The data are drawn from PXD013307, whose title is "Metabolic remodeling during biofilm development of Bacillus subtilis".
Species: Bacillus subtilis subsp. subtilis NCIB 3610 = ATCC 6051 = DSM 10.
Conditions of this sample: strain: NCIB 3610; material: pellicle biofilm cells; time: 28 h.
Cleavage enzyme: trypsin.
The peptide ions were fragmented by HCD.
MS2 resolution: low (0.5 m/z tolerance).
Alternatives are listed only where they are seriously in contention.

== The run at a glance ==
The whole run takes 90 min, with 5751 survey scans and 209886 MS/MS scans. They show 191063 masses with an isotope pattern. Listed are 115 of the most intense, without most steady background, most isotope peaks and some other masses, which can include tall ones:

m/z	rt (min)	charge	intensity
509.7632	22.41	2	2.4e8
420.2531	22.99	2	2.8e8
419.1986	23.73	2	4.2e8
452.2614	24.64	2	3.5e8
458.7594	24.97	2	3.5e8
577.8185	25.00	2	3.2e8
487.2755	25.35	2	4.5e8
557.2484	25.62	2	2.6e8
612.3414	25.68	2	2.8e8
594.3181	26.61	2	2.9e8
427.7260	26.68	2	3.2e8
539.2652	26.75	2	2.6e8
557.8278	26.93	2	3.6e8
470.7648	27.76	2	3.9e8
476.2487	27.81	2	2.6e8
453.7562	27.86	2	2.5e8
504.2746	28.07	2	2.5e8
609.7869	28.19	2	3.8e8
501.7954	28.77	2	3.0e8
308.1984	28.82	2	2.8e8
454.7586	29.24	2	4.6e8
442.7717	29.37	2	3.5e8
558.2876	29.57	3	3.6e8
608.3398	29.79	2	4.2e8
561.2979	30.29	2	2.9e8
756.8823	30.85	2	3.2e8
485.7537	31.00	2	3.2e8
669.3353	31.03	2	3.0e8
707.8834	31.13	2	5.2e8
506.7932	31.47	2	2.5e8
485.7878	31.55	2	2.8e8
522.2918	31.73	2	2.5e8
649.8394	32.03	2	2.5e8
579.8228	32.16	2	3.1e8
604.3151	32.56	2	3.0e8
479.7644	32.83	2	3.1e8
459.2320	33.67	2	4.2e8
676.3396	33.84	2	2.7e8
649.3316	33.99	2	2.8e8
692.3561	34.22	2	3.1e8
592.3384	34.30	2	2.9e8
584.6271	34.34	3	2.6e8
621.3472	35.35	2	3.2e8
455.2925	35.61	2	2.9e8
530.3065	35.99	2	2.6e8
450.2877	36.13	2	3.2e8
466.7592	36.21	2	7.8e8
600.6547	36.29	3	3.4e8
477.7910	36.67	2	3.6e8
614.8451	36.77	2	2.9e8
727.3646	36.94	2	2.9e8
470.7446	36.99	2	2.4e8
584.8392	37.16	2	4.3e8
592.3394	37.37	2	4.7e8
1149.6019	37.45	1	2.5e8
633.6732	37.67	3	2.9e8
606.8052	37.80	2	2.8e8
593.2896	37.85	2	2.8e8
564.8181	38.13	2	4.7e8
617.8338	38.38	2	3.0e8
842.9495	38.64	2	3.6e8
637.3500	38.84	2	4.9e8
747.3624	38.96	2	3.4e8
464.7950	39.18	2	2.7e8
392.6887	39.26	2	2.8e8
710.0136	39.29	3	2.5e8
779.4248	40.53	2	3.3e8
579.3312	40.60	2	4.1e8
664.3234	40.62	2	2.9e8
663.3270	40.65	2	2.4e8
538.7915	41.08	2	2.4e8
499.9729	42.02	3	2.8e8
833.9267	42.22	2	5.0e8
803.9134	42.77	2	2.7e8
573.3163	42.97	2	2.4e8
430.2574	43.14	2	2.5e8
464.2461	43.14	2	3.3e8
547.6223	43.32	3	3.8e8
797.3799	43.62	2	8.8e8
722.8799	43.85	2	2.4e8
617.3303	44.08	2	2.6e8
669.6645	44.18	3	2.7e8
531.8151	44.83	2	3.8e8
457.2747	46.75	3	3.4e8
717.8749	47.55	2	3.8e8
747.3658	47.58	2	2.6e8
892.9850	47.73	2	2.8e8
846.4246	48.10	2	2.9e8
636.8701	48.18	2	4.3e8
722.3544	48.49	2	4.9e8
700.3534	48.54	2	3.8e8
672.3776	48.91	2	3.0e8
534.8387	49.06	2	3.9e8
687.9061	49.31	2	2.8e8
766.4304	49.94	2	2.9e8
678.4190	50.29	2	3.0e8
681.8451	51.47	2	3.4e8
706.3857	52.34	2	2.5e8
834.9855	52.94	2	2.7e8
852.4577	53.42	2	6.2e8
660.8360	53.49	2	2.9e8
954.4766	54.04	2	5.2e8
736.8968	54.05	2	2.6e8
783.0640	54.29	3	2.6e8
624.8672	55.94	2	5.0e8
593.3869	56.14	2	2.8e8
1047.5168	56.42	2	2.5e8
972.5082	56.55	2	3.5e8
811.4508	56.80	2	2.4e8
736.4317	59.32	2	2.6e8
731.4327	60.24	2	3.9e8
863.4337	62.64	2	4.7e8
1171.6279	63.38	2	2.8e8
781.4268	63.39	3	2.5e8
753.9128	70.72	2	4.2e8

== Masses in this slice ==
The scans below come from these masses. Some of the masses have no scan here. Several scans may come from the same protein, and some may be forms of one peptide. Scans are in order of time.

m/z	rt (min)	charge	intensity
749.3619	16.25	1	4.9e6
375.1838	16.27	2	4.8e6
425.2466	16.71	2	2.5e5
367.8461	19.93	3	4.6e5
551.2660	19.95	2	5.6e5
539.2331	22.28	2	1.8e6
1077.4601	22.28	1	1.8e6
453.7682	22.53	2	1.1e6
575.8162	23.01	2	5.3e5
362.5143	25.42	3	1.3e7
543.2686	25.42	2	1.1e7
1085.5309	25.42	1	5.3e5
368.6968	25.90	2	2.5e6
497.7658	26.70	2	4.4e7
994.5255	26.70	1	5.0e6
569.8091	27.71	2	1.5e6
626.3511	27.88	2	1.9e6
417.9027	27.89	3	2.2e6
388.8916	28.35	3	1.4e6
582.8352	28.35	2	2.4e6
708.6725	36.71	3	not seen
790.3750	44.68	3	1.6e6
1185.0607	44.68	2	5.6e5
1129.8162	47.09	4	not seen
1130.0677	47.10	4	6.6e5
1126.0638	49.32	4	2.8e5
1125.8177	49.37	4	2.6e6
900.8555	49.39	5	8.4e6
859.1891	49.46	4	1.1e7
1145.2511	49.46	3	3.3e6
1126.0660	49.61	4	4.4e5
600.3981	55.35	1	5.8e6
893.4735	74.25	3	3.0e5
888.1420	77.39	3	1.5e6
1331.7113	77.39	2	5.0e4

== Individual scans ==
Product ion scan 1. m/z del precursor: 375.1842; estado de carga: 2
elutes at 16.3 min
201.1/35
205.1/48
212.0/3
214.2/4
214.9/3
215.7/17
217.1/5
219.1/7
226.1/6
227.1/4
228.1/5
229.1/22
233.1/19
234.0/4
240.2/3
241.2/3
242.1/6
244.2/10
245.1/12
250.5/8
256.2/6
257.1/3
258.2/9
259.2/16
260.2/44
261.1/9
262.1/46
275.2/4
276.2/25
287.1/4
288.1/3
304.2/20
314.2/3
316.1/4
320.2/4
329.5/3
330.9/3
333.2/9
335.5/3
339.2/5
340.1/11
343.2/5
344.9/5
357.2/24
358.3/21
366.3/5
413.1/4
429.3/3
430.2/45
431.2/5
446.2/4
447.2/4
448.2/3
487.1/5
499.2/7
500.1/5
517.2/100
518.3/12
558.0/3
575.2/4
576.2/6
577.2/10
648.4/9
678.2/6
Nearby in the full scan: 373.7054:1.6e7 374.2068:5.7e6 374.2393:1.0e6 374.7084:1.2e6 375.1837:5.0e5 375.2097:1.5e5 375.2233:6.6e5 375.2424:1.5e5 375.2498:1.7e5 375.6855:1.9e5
Marked peaks: 262.1 -> y2 +SR, 333.2 -> y3 +A, 430.2 -> y4 +P, 215.7 -> y4++, 517.2 -> y5 +S, 259.2 -> y5++, 648.4 -> y6 +M, 233.1 -> b2 +TM, 320.2 -> b3 +S, 575.2 -> b6 +PAS, 244.2 -> y2-H2O, 245.1 -> y2-NH3, 205.1 -> a2, 431.2 -> y4 isotope, 518.3 -> y5 isotope
Best match: TMSPASR
ID confidence: 99%

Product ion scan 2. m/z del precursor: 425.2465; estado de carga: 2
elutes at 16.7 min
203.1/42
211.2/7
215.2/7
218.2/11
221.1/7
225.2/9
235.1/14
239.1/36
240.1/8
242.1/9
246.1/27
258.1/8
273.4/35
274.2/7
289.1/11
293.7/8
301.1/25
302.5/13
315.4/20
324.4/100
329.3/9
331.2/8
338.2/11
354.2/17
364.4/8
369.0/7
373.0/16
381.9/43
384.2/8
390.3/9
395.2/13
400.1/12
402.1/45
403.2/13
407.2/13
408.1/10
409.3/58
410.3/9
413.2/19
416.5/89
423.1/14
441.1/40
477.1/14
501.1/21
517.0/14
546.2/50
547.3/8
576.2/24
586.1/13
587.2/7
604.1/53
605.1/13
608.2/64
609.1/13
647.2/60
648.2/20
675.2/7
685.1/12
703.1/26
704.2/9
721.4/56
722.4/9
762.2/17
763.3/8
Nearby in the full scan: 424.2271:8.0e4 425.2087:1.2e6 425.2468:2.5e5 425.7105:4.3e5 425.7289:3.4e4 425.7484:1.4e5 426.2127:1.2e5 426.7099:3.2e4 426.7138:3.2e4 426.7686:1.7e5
Marked peaks: 218.2 -> y2 +AK, 289.1 -> y3 +A, 477.1 -> y5 +ST, 239.1 -> y5++, 608.2 -> y6 +M, 721.4 -> y7 +I, 242.1 -> b2 +KI, 703.1 -> b7, 685.1 -> b7-H2O, 675.2 -> a7, 373.0 -> b3 or y4-NH3, 609.1 -> y6 isotope, 704.2 -> b7 isotope, 722.4 -> y7 isotope
Best match: KIMSTAAK
ID confidence: 99%

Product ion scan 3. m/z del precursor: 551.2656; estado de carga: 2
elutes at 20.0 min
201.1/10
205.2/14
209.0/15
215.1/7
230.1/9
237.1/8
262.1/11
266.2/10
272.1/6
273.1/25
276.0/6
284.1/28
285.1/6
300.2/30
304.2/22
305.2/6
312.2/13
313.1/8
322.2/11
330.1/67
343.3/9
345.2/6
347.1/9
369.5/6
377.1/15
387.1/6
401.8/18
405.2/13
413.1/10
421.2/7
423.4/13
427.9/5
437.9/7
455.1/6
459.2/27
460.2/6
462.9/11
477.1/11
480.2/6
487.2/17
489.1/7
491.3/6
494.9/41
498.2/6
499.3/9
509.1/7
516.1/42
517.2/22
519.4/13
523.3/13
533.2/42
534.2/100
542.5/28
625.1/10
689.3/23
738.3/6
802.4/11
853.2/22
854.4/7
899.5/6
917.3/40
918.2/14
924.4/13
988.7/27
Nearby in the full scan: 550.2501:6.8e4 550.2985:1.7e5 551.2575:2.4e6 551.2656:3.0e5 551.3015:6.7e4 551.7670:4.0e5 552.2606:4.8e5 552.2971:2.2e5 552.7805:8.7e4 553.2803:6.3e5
Marked peaks: 284.1 -> y2 +HK, 345.2 -> y5++ +M[+15.9949]EE, 802.4 -> y6 +L, 401.8 -> y6++, 917.3 -> y7 +D, 459.2 -> y7++, 988.7 -> y8 +A, 494.9 -> y8++, 300.2 -> b3 +LAD, 266.2 -> y2-H2O, 899.5 -> y7-H2O, 272.1 -> a3, 413.1 -> y3 or b4, 689.3 -> y5 or b6, 918.2 -> y7 isotope
Best match: LADLM[+15.9949]EEHK
ID confidence: 99%

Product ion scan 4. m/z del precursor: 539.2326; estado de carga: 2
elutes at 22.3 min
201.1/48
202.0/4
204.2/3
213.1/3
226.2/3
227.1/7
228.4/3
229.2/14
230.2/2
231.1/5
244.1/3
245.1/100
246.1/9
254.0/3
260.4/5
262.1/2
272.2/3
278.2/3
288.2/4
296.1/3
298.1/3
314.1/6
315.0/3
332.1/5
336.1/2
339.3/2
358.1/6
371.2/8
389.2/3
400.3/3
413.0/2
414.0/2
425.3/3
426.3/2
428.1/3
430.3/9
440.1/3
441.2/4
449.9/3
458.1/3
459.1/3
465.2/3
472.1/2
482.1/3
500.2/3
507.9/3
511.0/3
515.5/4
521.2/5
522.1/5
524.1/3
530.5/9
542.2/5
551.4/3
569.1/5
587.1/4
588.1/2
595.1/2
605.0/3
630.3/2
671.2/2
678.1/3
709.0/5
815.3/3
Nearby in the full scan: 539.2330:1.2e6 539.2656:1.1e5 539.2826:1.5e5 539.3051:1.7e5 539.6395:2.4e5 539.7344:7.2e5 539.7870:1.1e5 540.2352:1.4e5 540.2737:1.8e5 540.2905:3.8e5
Marked peaks: 245.1 -> y2 +PE, 332.1 -> y3 +S, 389.2 -> y4 +G, 229.2 -> b2 +DI, 358.1 -> b3 +E, 227.1 -> y2-H2O, 371.2 -> y4-H2O, 441.2 -> b4-H2O, 542.2 -> b5-H2O, 671.2 -> b6-H2O, 815.3 -> b8-H2O, 201.1 -> a2, 530.5 -> prec-H2O++
Best match: DIETTEGSPE
ID confidence: 99%

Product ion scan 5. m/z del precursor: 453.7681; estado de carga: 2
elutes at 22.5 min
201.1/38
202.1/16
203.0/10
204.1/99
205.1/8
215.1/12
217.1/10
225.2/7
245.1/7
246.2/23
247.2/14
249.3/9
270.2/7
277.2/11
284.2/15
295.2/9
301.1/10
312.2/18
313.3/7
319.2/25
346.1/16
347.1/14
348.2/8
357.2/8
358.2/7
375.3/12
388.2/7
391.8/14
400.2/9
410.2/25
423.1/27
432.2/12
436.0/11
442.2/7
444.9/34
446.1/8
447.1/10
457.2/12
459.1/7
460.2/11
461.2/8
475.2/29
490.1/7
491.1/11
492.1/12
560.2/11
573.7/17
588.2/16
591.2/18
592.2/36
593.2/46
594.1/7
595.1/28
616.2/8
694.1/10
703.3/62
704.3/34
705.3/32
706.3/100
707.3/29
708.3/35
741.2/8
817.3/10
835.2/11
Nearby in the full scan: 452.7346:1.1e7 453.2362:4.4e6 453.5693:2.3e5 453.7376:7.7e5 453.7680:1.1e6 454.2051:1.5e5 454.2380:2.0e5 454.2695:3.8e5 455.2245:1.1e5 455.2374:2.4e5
Marked peaks: 204.1 -> y2 +GK, 319.2 -> y3 +D, 432.2 -> y4 +I, 595.1 -> y5 +Y, 708.3 -> y6 +L, 312.2 -> b2 +K[+70.0419]L, 475.2 -> b3 +Y, 588.2 -> b4 +I, 703.3 -> b5 +D, 301.1 -> y3-H2O, 295.2 -> b2-NH3, 457.2 -> b3-H2O, 284.2 -> a2, 444.9 -> prec-H2O++, 704.3 -> b5 isotope
Best match: K[+70.0419]LYIDGK
ID confidence: 90%

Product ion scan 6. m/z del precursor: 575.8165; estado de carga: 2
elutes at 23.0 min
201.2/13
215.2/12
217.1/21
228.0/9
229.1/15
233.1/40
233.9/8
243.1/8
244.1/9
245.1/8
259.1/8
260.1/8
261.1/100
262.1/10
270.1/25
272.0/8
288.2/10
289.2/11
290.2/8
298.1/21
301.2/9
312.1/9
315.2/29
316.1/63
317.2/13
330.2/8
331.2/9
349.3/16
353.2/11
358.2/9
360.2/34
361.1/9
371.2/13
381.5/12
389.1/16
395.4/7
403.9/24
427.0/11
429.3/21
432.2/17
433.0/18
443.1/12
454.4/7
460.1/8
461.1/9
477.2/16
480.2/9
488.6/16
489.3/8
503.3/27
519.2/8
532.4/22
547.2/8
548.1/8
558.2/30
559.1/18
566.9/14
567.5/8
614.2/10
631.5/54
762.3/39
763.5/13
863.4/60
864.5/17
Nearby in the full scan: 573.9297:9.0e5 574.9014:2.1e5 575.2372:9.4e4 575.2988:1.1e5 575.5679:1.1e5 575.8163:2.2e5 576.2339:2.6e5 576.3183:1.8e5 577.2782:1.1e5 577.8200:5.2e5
Marked peaks: 503.3 -> y4, 631.5 -> y5 +Q, 316.1 -> y5++, 762.3 -> y6 +M, 863.4 -> y7 +T, 432.2 -> y7++, 532.4 -> y9++ +SL, 288.2 -> b3 +SSL, 389.1 -> b4 +T, 614.2 -> y5-NH3, 270.1 -> b3-H2O, 371.2 -> b4-H2O, 260.1 -> a3, 566.9 -> prec-H2O++, 763.5 -> y6 isotope, 864.5 -> y7 isotope
Best match: SSLTMQVTKR
ID confidence: 99%

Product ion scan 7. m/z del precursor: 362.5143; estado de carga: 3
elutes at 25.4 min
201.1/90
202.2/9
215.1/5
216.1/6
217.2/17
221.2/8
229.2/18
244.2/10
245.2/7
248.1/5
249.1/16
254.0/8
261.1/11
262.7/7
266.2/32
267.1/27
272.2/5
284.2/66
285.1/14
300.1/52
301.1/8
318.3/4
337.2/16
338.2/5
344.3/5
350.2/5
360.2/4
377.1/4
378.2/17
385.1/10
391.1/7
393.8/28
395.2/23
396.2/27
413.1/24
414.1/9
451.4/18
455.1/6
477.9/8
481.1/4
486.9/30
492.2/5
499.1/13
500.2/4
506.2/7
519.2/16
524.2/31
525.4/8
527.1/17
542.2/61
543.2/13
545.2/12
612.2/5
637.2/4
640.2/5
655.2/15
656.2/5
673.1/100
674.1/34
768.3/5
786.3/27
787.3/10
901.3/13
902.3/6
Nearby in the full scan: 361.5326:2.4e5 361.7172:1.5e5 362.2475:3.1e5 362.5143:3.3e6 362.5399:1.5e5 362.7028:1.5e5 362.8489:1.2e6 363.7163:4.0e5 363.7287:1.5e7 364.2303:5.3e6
Against scan 3, the neutral mass is about 16.00 Da lighter. The peaks in common include that scan's b3 and y2. Moved by the same mass, divided by the ion's charge: that scan's y6 to 786.3, y6++ to 393.8, y7 to 901.3, y7++ to 451.4, y8++ to 486.9.
Marked peaks: 284.2 -> y2 +HK, 542.2 -> y4 +EE, 673.1 -> y5 +M, 786.3 -> y6 +L, 393.8 -> y6++, 901.3 -> y7 +D, 451.4 -> y7++, 486.9 -> y8++ +A, 300.1 -> b3 +LAD, 266.2 -> y2-H2O, 768.3 -> y6-H2O, 337.2 -> y5++ or b6++, 395.2 -> y3-H2O or b4-H2O, 413.1 -> y3 or b4, 655.2 -> b6-H2O or y5-H2O, 543.2 -> y4 isotope, 674.1 -> y5 isotope, 787.3 -> y6 isotope, 902.3 -> y7 isotope
Best match: LADLMEEHK
ID confidence: 99%

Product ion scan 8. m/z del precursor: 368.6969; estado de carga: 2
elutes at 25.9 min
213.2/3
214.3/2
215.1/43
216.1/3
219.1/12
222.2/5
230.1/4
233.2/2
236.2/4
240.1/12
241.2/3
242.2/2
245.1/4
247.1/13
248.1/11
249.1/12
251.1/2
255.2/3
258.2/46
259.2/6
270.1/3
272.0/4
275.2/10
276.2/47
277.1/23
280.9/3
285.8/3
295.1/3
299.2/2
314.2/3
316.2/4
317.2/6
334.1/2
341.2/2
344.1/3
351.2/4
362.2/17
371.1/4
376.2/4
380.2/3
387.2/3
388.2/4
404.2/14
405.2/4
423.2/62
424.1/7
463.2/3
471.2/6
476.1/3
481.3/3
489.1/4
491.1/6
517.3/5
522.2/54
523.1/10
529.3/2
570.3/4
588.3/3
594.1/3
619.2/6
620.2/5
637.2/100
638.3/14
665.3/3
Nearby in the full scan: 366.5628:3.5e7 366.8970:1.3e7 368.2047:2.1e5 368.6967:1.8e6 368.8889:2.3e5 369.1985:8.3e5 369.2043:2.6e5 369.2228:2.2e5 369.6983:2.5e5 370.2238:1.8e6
Marked peaks: no ion series assigned
Best match: no confident match

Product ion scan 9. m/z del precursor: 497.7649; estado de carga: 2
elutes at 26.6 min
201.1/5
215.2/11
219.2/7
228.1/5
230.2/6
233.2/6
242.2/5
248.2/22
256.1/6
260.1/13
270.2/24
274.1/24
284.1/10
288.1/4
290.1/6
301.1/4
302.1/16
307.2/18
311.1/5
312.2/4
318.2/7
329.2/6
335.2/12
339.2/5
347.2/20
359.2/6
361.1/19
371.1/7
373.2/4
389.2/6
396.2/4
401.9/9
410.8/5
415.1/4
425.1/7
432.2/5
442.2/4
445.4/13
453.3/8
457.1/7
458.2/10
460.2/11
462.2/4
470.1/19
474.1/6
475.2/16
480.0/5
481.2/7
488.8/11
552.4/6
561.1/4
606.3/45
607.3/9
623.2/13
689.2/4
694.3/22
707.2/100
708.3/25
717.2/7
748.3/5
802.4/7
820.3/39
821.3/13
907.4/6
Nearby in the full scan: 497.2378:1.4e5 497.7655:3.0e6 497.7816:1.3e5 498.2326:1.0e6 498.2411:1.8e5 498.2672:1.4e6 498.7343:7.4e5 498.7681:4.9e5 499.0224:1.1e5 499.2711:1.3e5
Against scan 6, this peptide measures about 156.10 Da lighter. The peaks in common include scan 6's b3 and b4. Shifted by that mass: scan 6's y4 to 347.2 (y3 here), y5 to 475.2 (y4 here), y6 to 606.3 (y5 here), y7 to 707.2 (y6 here).
Marked peaks: 248.2 -> y2 +TK, 347.2 -> y3 +V, 475.2 -> y4 +Q, 606.3 -> y5 +M, 707.2 -> y6 +T, 820.3 -> y7 +L, 907.4 -> y8 +S, 288.1 -> b3 +SSL, 389.2 -> b4 +T, 230.2 -> y2-H2O, 329.2 -> y3-H2O, 457.1 -> y4-H2O, 458.2 -> y4-NH3, 802.4 -> y7-H2O, 270.2 -> b3-H2O, 371.1 -> b4-H2O, 260.1 -> a3, 488.8 -> prec-H2O++, 607.3 -> y5 isotope, 708.3 -> y6 isotope, 821.3 -> y7 isotope
Best match: SSLTMQVTK
ID confidence: 99%

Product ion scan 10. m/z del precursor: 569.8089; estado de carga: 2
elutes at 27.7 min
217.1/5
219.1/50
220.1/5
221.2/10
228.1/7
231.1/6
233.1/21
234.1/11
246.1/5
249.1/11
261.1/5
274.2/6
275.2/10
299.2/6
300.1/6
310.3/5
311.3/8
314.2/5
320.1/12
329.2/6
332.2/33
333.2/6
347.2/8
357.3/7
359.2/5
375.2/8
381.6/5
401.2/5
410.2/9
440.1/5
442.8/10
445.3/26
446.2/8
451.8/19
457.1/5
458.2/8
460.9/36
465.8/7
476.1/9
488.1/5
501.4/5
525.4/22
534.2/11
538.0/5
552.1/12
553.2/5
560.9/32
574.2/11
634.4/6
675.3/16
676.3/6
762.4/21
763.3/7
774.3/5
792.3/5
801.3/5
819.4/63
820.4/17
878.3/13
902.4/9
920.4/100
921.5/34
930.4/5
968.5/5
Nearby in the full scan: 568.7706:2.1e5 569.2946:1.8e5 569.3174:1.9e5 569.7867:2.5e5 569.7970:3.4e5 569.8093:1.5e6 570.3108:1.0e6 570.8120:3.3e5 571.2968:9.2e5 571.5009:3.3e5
Marked peaks: 275.2 -> y2 +KK, 332.2 -> y3 +G, 445.3 -> y4 +I, 574.2 -> y5 +E, 675.3 -> y6 +T, 762.4 -> y7 +S, 819.4 -> y8 +G, 410.2 -> y8++, 920.4 -> y9 +T, 460.9 -> y9++, 534.2 -> y10++ +F, 219.1 -> b2 +AF, 320.1 -> b3 +T, 314.2 -> y3-H2O, 801.3 -> y8-H2O, 902.4 -> y9-H2O, 451.8 -> y9-H2O++, 525.4 -> y10-H2O++, 359.2 -> b4-H2O, 560.9 -> prec-H2O++, 763.3 -> y7 isotope, 820.4 -> y8 isotope, 921.5 -> y9 isotope
Best match: AFTGSTEIGKK
ID confidence: 99%

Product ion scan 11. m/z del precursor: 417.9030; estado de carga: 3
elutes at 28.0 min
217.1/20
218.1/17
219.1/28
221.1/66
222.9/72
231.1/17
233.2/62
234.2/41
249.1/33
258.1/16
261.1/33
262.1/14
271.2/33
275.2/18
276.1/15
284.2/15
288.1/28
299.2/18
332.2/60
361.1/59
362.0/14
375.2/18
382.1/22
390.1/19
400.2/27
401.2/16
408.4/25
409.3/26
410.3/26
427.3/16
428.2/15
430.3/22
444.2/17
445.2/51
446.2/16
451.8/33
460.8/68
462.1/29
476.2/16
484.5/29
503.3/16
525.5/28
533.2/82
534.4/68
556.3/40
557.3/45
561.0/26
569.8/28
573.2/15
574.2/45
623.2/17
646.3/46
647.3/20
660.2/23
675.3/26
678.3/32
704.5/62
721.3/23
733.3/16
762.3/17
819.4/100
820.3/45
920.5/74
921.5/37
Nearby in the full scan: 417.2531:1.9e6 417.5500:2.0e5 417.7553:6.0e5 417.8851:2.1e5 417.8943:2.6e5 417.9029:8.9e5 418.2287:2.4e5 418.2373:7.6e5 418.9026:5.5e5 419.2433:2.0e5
Relative to scan 10, this peptide measures about 113.08 Da heavier. Shared peaks include that scan's y2, y4, y5, y6, y7 and y8.
Marked peaks: 275.2 -> y2 +KK, 445.2 -> y4 +IG, 574.2 -> y5 +E, 675.3 -> y6 +T, 762.3 -> y7 +S, 819.4 -> y8 +G, 569.8 -> y11++ +AFT, 678.3 -> b7, 258.1 -> y2-NH3, 427.3 -> y4-H2O, 332.2 -> y3 or b3, 451.8 -> b9-H2O++ or y9-H2O++, 460.8 -> y9++ or b9++, 920.5 -> y9 or b9, 446.2 -> y4 isotope, 820.3 -> y8 isotope
Best match: IAFTGSTEIGKK
ID confidence: 99%

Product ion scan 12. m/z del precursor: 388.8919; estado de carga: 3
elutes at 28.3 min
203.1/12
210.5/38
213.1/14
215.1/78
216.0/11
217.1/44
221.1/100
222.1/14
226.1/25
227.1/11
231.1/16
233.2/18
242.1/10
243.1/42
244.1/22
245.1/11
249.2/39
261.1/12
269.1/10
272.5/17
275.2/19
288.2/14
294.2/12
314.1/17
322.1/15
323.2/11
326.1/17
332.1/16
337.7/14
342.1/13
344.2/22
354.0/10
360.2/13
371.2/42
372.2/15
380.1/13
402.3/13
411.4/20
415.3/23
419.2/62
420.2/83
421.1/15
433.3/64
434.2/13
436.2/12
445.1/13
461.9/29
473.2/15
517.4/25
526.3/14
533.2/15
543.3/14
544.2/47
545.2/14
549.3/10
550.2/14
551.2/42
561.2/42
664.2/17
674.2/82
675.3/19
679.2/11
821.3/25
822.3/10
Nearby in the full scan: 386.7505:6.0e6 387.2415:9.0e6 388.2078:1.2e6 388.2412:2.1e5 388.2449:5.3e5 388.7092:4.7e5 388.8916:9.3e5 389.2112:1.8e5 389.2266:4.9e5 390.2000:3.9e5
Marked peaks: 275.2 -> y2 +KK, 433.3 -> y4 +GT, 217.1 -> y4++, 561.2 -> y5 +Q, 337.7 -> y6++ +L, 411.4 -> y7++ +F, 461.9 -> y8++ +T, 526.3 -> y9++ +E, 243.1 -> b2 +LE, 344.2 -> b3 +T, 326.1 -> b3-H2O, 473.2 -> b4-H2O, 215.1 -> a2, 434.2 -> y4 isotope
Best match: LETFLQGTKK
ID confidence: 99%

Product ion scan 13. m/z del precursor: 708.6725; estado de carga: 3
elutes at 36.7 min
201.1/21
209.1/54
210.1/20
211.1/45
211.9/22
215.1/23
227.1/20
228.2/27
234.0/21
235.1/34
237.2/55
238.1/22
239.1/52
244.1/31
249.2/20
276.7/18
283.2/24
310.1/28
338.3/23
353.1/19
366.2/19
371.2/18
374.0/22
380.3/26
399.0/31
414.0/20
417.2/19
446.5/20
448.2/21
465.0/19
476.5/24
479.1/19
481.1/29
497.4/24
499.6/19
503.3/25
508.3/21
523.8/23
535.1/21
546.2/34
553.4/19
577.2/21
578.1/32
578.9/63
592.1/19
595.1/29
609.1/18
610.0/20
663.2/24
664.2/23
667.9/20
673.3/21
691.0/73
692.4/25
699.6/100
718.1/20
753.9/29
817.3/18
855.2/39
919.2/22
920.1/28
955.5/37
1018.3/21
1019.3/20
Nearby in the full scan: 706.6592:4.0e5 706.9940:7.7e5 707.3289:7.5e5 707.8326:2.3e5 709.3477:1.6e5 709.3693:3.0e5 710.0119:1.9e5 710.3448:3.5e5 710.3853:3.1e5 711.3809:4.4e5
Marked peaks: 577.2 -> y5, 691.0 -> y6 +N, 610.0 -> y11++, 211.1 -> b2 +LP, 497.4 -> b5 +NTA, 546.2 -> b10++, 201.1 -> y2-NH3, 673.3 -> y6-H2O
Best match: LPNTADFFNANLDNPDFAK
ID confidence: 90%

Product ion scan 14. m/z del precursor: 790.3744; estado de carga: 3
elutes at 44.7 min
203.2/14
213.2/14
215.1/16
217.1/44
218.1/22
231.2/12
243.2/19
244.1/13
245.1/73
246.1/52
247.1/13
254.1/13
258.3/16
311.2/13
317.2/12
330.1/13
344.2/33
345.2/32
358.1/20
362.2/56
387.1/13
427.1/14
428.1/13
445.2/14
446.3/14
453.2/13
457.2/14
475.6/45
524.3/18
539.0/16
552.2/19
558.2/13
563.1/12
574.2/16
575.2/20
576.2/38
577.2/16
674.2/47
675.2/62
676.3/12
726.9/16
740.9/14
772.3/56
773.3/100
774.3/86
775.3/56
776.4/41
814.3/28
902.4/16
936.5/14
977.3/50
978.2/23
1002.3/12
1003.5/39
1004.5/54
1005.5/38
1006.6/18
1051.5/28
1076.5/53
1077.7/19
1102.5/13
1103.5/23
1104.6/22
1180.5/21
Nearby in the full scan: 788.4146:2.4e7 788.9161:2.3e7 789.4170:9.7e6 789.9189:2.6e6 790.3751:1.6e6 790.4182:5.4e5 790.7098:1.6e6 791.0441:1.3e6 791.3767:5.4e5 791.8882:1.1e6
Marked peaks: 362.2 -> y3 +SQK, 576.2 -> y5 +TI, 675.2 -> y6 +V, 936.5 -> y8 +C[+57.0215]T, 1051.5 -> y9 +D, 1180.5 -> y10 +E, 453.2 -> b5, 552.2 -> b6 +V, 814.3 -> b8 +FD, 977.3 -> b9 +Y, 1076.5 -> b10 +V, 539.0 -> b10++, 1004.5 -> b18++, 457.2 -> y4-H2O, 231.2 -> a3, 577.2 -> y5 isotope, 676.3 -> y6 isotope, 978.2 -> b9 isotope, 1077.7 -> b10 isotope
Best match: NSGGHVFDYVLEDC[+57.0215]TVTISQK
ID confidence: 99%

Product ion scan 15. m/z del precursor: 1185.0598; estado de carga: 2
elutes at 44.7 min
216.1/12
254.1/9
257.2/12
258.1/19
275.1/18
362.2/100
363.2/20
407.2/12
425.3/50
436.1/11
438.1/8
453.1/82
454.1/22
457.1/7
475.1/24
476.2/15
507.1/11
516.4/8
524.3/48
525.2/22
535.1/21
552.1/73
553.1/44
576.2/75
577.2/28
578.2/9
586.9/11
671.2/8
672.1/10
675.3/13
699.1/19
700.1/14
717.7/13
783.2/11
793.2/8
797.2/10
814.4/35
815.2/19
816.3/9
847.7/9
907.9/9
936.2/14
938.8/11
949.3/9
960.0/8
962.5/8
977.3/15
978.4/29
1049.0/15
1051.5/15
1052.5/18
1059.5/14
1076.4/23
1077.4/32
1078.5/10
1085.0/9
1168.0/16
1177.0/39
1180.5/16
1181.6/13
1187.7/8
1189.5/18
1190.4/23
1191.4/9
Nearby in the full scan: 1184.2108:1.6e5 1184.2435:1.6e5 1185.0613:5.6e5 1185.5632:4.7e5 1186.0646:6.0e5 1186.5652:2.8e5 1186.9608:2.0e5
The same neutral mass as scan 14, in a different charge state and at about the same time. Shared peaks include that scan's b9, b10, y3, y5, y6, y8, y9 and y10.
Marked peaks: 275.1 -> y2 +QK, 362.2 -> y3 +S, 475.1 -> y4 +I, 576.2 -> y5 +T, 675.3 -> y6 +V, 936.2 -> y8 +C[+57.0215]T, 1051.5 -> y9 +D, 1180.5 -> y10 +E, 453.1 -> b5, 552.1 -> b6 +V, 699.1 -> b7 +F, 814.4 -> b8 +D, 977.3 -> b9 +Y, 1076.4 -> b10 +V, 1189.5 -> b11 +L, 257.2 -> y2-H2O, 258.1 -> y2-NH3, 457.1 -> y4-H2O, 436.1 -> b5-NH3, 535.1 -> b6-NH3, 797.2 -> b8-NH3, 1059.5 -> b10-NH3, 524.3 -> a6, 671.2 -> a7, 949.3 -> a9, 1177.0 -> prec-NH3++, 363.2 -> y3 isotope, 454.1 -> b5 isotope, 577.2 -> y5 isotope, 815.2 -> b8 isotope, 1181.6 -> y10 isotope
Best match: NSGGHVFDYVLEDC[+57.0215]TVTISQK
ID confidence: 99%

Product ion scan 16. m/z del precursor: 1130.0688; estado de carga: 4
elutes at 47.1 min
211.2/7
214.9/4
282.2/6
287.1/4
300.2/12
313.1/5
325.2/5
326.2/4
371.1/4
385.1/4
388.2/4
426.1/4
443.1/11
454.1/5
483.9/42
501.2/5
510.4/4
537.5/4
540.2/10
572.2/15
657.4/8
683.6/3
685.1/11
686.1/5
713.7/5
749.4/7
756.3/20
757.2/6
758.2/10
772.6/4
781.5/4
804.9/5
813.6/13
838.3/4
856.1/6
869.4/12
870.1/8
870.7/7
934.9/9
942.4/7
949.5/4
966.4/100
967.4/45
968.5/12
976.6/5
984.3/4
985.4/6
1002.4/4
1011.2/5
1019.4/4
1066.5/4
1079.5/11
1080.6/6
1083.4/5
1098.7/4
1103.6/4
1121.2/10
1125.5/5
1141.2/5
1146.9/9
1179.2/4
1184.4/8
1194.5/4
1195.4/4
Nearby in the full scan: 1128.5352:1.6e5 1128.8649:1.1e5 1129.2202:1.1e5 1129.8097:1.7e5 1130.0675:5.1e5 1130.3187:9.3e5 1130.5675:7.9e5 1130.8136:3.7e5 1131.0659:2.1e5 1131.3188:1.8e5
Marked peaks: 443.1 -> y3 +HMR, 572.2 -> y4 +E, 685.1 -> y5 +I, 756.3 -> y6 +A, 869.4 -> y7 +L, 966.4 -> y8 +P, 483.9 -> y8++, 1079.5 -> y9 +I, 540.2 -> y9++, 1103.6 -> y20++, 300.2 -> b3 +LAD, 1083.4 -> b9, 657.4 -> b11++ +TE, 749.4 -> b13++ +LA, 813.6 -> b14++ +Q, 282.2 -> b3-H2O, 934.9 -> b16++ or b25-H2O+++, 1146.9 -> b20-H2O++ or b31+++, 1184.4 -> b10 or b21++, 686.1 -> y5 isotope, 757.2 -> y6 isotope, 967.4 -> y8 isotope, 1080.6 -> y9 isotope
Best match: LADLM[+15.9949]EEHKTELAQLETLDNGKPINETTNGDIPLAIEHMR as its M+1 isotope
ID confidence: 80%
Other contenders: LADLM[+15.9949]EEHKTELAQLETLDN[+0.9840]GKPINETTNGDIPLAIEHMR - 15%
The 1 Da shift has two readings: isotope or deamidation.

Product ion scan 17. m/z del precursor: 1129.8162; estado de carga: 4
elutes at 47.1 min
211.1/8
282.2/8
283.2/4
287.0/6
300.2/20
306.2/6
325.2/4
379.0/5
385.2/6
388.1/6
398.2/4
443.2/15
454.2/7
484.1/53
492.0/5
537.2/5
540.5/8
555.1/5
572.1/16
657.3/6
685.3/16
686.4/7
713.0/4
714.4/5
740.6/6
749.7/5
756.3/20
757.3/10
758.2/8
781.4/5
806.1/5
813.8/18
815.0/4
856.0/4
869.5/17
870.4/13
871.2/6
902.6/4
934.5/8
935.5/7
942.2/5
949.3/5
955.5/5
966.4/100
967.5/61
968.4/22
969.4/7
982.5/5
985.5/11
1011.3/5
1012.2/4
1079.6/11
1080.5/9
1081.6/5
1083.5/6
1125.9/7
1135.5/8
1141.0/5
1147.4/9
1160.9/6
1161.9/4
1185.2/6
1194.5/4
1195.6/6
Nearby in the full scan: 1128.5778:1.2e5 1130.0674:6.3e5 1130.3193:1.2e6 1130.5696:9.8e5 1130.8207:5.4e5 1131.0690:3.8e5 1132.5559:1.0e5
Marked peaks: 306.2 -> y2 +MR, 443.2 -> y3 +H, 572.1 -> y4 +E, 685.3 -> y5 +I, 756.3 -> y6 +A, 869.5 -> y7 +L, 966.4 -> y8 +P, 484.1 -> y8++, 1079.6 -> y9 +I, 540.5 -> y9++, 300.2 -> b3 +LAD, 955.5 -> b8, 1083.5 -> b9 +K, 657.3 -> b11++ +TE, 813.8 -> b14++ +LAQ, 934.5 -> b16++ +LE, 985.5 -> b17++ +T, 282.2 -> b3-H2O, 1147.4 -> b20-H2O++ or b20-NH3++, 686.4 -> y5 isotope, 757.3 -> y6 isotope, 967.5 -> y8 isotope, 1080.5 -> y9 isotope
Best match: LADLM[+15.9949]EEHKTELAQLETLDNGKPINETTNGDIPLAIEHMR
ID confidence: 99%

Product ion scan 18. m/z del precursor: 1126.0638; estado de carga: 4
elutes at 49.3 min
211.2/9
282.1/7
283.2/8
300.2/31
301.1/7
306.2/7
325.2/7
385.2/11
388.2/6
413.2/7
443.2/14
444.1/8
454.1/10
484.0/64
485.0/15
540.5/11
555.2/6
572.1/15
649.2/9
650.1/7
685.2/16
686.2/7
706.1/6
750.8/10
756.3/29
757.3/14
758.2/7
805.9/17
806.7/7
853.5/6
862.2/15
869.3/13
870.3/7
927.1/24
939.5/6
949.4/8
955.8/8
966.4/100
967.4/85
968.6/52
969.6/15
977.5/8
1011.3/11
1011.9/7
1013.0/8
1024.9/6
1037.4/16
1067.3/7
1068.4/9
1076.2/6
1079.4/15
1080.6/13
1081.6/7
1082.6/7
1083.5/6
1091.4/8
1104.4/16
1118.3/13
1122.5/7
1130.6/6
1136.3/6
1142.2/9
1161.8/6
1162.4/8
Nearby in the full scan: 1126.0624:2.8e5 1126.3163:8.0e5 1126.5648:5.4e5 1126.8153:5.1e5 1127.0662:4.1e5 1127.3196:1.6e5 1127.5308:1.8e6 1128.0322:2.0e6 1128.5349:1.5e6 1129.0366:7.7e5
Relative to scan 17, this peptide measures about 15.01 Da lighter. Shared peaks include scan 17's y4, y5, y6, y7, y8, y8++, y9 and y9++. Moved by the same mass, divided by the ion's charge: that scan's b14++ to 805.9, b17++ to 977.5.
Marked peaks: 306.2 -> y2 +MR, 443.2 -> y3 +H, 572.1 -> y4 +E, 685.2 -> y5 +I, 756.3 -> y6 +A, 869.3 -> y7 +L, 966.4 -> y8 +P, 484.0 -> y8++, 1079.4 -> y9 +I, 540.5 -> y9++, 300.2 -> b3 +LAD, 413.2 -> b4 +L, 939.5 -> b8, 649.2 -> b11++ +KTE, 805.9 -> b14++ +LAQ[+0.9840], 862.2 -> b15++ +L, 977.5 -> b17++ +ET, 1091.4 -> b19++ +LD, 555.2 -> y4-NH3, 949.4 -> y8-NH3, 385.2 -> a4, 927.1 -> b16++ or y25+++, 686.2 -> y5 isotope, 757.3 -> y6 isotope, 870.3 -> y7 isotope
Best match: LADLMEEHKTELAQ[+0.9840]LETLDNGKPINETTNGDIPLAIEHMR
ID confidence: 60%
Other contenders: LADLMEEHKTELAQLETLDNGKPINETTN[+0.9840]GDIPLAIEHMR - 10%; LADLMEEHKTELAQLETLDN[+0.9840]GKPINETTNGDIPLAIEHMR - 10%; another sequence or form - 20%
The site of the modification is ambiguous.

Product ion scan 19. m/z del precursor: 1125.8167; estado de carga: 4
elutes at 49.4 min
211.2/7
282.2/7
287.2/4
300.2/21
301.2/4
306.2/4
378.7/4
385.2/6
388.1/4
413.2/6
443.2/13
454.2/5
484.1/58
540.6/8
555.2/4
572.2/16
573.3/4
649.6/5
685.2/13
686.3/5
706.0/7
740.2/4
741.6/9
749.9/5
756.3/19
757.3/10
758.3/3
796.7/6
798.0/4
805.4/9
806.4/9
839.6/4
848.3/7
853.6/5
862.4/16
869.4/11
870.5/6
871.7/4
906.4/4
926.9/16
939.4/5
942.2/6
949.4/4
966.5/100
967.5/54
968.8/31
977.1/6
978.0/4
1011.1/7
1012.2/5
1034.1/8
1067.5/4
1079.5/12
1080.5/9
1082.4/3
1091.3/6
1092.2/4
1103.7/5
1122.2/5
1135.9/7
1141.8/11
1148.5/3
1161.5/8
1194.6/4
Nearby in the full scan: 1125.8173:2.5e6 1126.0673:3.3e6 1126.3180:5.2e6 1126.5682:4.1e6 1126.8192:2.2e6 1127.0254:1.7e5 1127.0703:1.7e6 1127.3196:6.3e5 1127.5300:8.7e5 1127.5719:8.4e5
Against scan 17, this peptide measures about 16.00 Da lighter. Shared peaks include scan 17's y4, y5, y6, y7, y8, y8++, y9 and y9++. Shifted by that mass, divided by the ion's charge: scan 17's b8 to 939.4, b9 to 1067.5, b14++ to 805.4, b17++ to 977.1.
Marked peaks: 306.2 -> y2 +MR, 443.2 -> y3 +H, 572.2 -> y4 +E, 685.2 -> y5 +I, 756.3 -> y6 +A, 378.7 -> y6++, 869.4 -> y7 +L, 966.5 -> y8 +P, 484.1 -> y8++, 1079.5 -> y9 +I, 540.6 -> y9++, 1194.6 -> y10 +D, 1103.7 -> y20++, 300.2 -> b3 +LAD, 413.2 -> b4 +L, 939.4 -> b8, 1067.5 -> b9 +K, 741.6 -> b13++, 805.4 -> b14++ +Q, 977.1 -> b17++ +LET, 555.2 -> y4-NH3, 949.4 -> y8-NH3, 385.2 -> a4, 926.9 -> y25+++ or b16++, 573.3 -> y4 isotope, 686.3 -> y5 isotope, 757.3 -> y6 isotope, 870.5 -> y7 isotope, 967.5 -> y8 isotope, 1080.5 -> y9 isotope
Best match: LADLMEEHKTELAQLETLDNGKPINETTNGDIPLAIEHMR
ID confidence: 99%

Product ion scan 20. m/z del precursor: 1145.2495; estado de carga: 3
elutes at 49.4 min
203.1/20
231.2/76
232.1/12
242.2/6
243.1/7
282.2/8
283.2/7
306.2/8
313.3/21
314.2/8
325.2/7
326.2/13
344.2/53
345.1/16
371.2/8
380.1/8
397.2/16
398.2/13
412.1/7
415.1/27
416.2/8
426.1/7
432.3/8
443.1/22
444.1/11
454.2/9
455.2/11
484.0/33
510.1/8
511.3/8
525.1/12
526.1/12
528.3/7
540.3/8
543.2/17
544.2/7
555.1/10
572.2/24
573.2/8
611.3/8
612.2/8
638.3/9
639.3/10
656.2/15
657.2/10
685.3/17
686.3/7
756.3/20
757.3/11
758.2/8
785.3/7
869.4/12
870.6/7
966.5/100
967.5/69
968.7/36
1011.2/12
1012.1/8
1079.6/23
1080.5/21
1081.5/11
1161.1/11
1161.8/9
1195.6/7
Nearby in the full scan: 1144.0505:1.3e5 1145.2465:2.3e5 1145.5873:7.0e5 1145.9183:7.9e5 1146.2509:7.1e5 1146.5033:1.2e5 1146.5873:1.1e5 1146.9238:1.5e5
Relative to scan 19, the neutral mass is about 1066.51 Da lighter. Shared peaks include that scan's y3, y4, y5, y6, y8, y8++, y9 and y9++.
Marked peaks: 306.2 -> y2 +MR, 443.1 -> y3 +H, 572.2 -> y4 +E, 685.3 -> y5 +I, 756.3 -> y6 +A, 966.5 -> y8 +PL, 484.0 -> y8++, 1079.6 -> y9 +I, 540.3 -> y9++, 1011.2 -> y18++, 231.2 -> b2 +TE, 344.2 -> b3 +L, 415.1 -> b4 +A, 543.2 -> b5 +Q, 656.2 -> b6 +L, 785.3 -> b7 +E, 426.1 -> y3-NH3, 397.2 -> b4-H2O, 525.1 -> b5-H2O, 638.3 -> b6-H2O, 639.3 -> b6-NH3, 203.1 -> a2, 416.2 -> b4 isotope, 544.2 -> b5 isotope, 573.2 -> y4 isotope, 686.3 -> y5 isotope, 757.3 -> y6 isotope, 967.5 -> y8 isotope
Best match: TELAQLETLDNGKPINETTNGDIPLAIEHMR
ID confidence: 99%

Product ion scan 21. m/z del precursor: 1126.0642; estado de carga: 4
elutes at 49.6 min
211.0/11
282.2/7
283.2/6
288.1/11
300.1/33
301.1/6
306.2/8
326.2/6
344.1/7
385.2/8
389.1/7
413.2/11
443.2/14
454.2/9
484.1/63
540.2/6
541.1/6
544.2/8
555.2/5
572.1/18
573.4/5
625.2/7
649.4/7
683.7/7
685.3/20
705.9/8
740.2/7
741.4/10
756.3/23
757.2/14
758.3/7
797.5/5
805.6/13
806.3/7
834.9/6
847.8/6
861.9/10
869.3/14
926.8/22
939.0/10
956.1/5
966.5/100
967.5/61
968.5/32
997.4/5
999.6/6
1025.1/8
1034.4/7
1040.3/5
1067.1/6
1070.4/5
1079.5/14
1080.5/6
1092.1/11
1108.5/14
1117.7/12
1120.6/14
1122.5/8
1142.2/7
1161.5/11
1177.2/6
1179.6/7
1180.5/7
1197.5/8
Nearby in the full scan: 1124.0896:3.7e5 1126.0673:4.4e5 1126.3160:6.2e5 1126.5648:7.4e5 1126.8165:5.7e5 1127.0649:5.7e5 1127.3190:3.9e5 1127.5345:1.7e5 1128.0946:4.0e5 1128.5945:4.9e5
Marked peaks: 306.2 -> y2 +MR, 443.2 -> y3 +H, 572.1 -> y4 +E, 685.3 -> y5 +I, 756.3 -> y6 +A, 869.3 -> y7 +L, 966.5 -> y8 +P, 484.1 -> y8++, 1079.5 -> y9 +I, 540.2 -> y9++, 1161.5 -> y21++, 300.1 -> b3 +LAD, 413.2 -> b4 +L, 544.2 -> b5 +M, 649.4 -> b11++, 705.9 -> b12++ +L, 741.4 -> b13++ +A, 805.6 -> b14++ +Q, 861.9 -> b15++ +L, 926.8 -> b16++ +E, 1177.2 -> b21++, 288.1 -> y2-H2O, 555.2 -> y4-NH3, 385.2 -> a4, 757.2 -> y6 isotope, 967.5 -> y8 isotope, 1080.5 -> y9 isotope
Best match: LADLMEEHKTELAQLETLDN[+0.9840]GKPINETTNGDIPLAIEHMR
ID confidence: 45%
Other contenders: LADLMEEHKTELAQLETLDNGKPINETTN[+0.9840]GDIPLAIEHMR - 35%; LADLMEEHKTELAQLETLDNGKPINETTNGDIPLAIEHMR as its M+1 isotope - 5%; LADLMEEHKTELAQLETLDNGKPIN[+0.9840]ETTNGDIPLAIEHMR - 5%

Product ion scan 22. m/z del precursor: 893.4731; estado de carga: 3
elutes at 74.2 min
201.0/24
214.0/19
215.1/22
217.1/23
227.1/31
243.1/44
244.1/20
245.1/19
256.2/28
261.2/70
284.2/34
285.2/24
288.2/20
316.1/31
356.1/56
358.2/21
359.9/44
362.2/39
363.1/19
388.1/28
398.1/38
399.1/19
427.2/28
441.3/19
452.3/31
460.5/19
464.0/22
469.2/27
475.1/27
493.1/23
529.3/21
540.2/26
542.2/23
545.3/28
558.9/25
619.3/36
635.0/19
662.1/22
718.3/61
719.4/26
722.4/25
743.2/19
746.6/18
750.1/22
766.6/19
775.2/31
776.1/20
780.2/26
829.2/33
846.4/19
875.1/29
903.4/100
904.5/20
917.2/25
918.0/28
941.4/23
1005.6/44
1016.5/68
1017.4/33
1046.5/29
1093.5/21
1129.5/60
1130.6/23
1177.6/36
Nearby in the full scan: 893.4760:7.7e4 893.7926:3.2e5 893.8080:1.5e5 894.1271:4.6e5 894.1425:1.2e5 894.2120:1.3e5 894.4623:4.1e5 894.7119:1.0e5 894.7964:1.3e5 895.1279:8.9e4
Marked peaks: 464.0 -> y3 +MWK, 398.1 -> y6++ +LM[+15.9949]A, 1005.6 -> y8 +PL, 619.3 -> b6, 718.3 -> b7 +V, 359.9 -> b7++, 388.1 -> b8++ +G, 903.4 -> b9 +Q, 452.3 -> b9++, 1016.5 -> b10 +I, 1129.5 -> b11 +I, 775.2 -> y12++ or b8, 719.4 -> b7 isotope, 904.5 -> b9 isotope, 1017.4 -> b10 isotope, 1130.6 -> b11 isotope
Best match: HEPVGVVGQIIPWNFPLLM[+15.9949]AMWK
ID confidence: 80%
Other contenders: HEPVGVVGQIIPWNFPLLMAM[+15.9949]WK - 10%
The site of the modification is ambiguous.

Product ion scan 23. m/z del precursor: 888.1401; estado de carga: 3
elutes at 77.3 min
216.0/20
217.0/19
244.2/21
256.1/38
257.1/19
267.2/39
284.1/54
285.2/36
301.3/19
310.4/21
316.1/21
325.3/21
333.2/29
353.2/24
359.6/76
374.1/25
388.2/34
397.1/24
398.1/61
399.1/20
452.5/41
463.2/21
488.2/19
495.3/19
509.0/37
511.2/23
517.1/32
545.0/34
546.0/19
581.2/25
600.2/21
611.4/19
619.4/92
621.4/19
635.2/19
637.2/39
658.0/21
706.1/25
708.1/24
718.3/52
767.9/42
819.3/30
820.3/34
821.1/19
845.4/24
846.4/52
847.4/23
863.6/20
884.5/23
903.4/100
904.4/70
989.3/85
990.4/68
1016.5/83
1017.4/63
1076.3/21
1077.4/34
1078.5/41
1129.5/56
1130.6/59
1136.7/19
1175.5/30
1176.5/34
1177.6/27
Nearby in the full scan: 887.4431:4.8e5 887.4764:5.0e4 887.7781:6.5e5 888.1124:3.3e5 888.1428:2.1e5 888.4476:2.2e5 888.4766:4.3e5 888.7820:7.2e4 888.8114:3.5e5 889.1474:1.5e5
Marked peaks: 333.2 -> y2 +WK, 989.3 -> y8, 495.3 -> y8++, 1136.7 -> y9 +F, 267.2 -> b2 +HE, 463.2 -> b4 +PV, 619.4 -> b6 +GV, 310.4 -> b6++, 718.3 -> b7 +V, 359.6 -> b7++, 388.2 -> b8++ +G, 903.4 -> b9 +Q, 452.5 -> b9++, 1016.5 -> b10 +I, 509.0 -> b10++, 1129.5 -> b11 +I, 316.1 -> y2-NH3, 517.1 -> y4-H2O, 904.4 -> b9 isotope, 990.4 -> y8 isotope, 1017.4 -> b10 isotope
Best match: HEPVGVVGQIIPWNFPLLMAMWK
ID confidence: 99%

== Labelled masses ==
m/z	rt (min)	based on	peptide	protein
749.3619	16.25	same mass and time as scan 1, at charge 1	TMSPASR	dhaS
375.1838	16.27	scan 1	TMSPASR	dhaS
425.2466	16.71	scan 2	KIMSTAAK	dhaS
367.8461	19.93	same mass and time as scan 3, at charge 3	LADLM[+15.9949]EEHK	dhaS
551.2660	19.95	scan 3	LADLM[+15.9949]EEHK	dhaS
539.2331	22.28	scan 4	DIETTEGSPE	alsD
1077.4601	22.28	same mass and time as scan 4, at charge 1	DIETTEGSPE	alsD
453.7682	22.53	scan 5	K[+70.0419]LYIDGK	dhaS
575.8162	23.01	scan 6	SSLTMQVTKR	dhaS
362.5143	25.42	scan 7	LADLMEEHK	dhaS
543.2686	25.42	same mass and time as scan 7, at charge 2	LADLMEEHK	dhaS
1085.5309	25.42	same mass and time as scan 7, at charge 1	LADLMEEHK	dhaS
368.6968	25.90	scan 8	no label	-
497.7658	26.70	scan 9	SSLTMQVTK	dhaS
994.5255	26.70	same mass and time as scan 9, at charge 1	SSLTMQVTK	dhaS
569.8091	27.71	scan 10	AFTGSTEIGKK	dhaS
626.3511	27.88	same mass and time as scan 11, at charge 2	IAFTGSTEIGKK	dhaS
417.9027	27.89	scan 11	IAFTGSTEIGKK	dhaS
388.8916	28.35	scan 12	LETFLQGTKK	dhaS
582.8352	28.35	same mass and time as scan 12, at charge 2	LETFLQGTKK	dhaS
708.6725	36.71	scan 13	LPNTADFFNANLDNPDFAK	alsD
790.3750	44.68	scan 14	NSGGHVFDYVLEDC[+57.0215]TVTISQK	alsD
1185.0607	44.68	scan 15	NSGGHVFDYVLEDC[+57.0215]TVTISQK	alsD
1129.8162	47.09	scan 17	LADLM[+15.9949]EEHKTELAQLETLDNGKPINETTNGDIPLAIEHMR	dhaS
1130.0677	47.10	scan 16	LADLM[+15.9949]EEHKTELAQLETLDNGKPINETTNGDIPLAIEHMR as its M+1 isotope (uncertain)	dhaS
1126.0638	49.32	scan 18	LADLMEEHKTELAQ[+0.9840]LETLDNGKPINETTNGDIPLAIEHMR (site uncertain)	dhaS
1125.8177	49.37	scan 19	LADLMEEHKTELAQLETLDNGKPINETTNGDIPLAIEHMR	dhaS
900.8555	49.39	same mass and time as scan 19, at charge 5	LADLMEEHKTELAQLETLDNGKPINETTNGDIPLAIEHMR	dhaS
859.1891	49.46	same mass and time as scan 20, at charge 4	TELAQLETLDNGKPINETTNGDIPLAIEHMR	dhaS
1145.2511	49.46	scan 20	TELAQLETLDNGKPINETTNGDIPLAIEHMR	dhaS
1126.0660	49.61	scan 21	LADLMEEHKTELAQLETLDN[+0.9840]GKPINETTNGDIPLAIEHMR (modification uncertain)	dhaS
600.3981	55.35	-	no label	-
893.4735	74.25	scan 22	HEPVGVVGQIIPWNFPLLM[+15.9949]AMWK (site uncertain)	dhaS
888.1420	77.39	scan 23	HEPVGVVGQIIPWNFPLLMAMWK	dhaS
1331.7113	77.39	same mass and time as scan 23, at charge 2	HEPVGVVGQIIPWNFPLLMAMWK	dhaS

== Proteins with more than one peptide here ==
- Scans 1, 2, 3, 5, 6, 7, 9, 10, 11, 12, 16, 17, 18, 19, 20, 21, 22 and 23: 12 peptides of Putative aldehyde dehydrogenase DhaS (dhaS, O34660). These scans cover residues 2-27, 77-83, 90-129, 155-177 and 240-258 of its 495 residues.
- Scans 4, 13, 14 and 15: 3 peptides of Alpha-acetolactate decarboxylase (alsD, Q04777). These scans cover residues 200-220 and 227-255 of its 255 residues.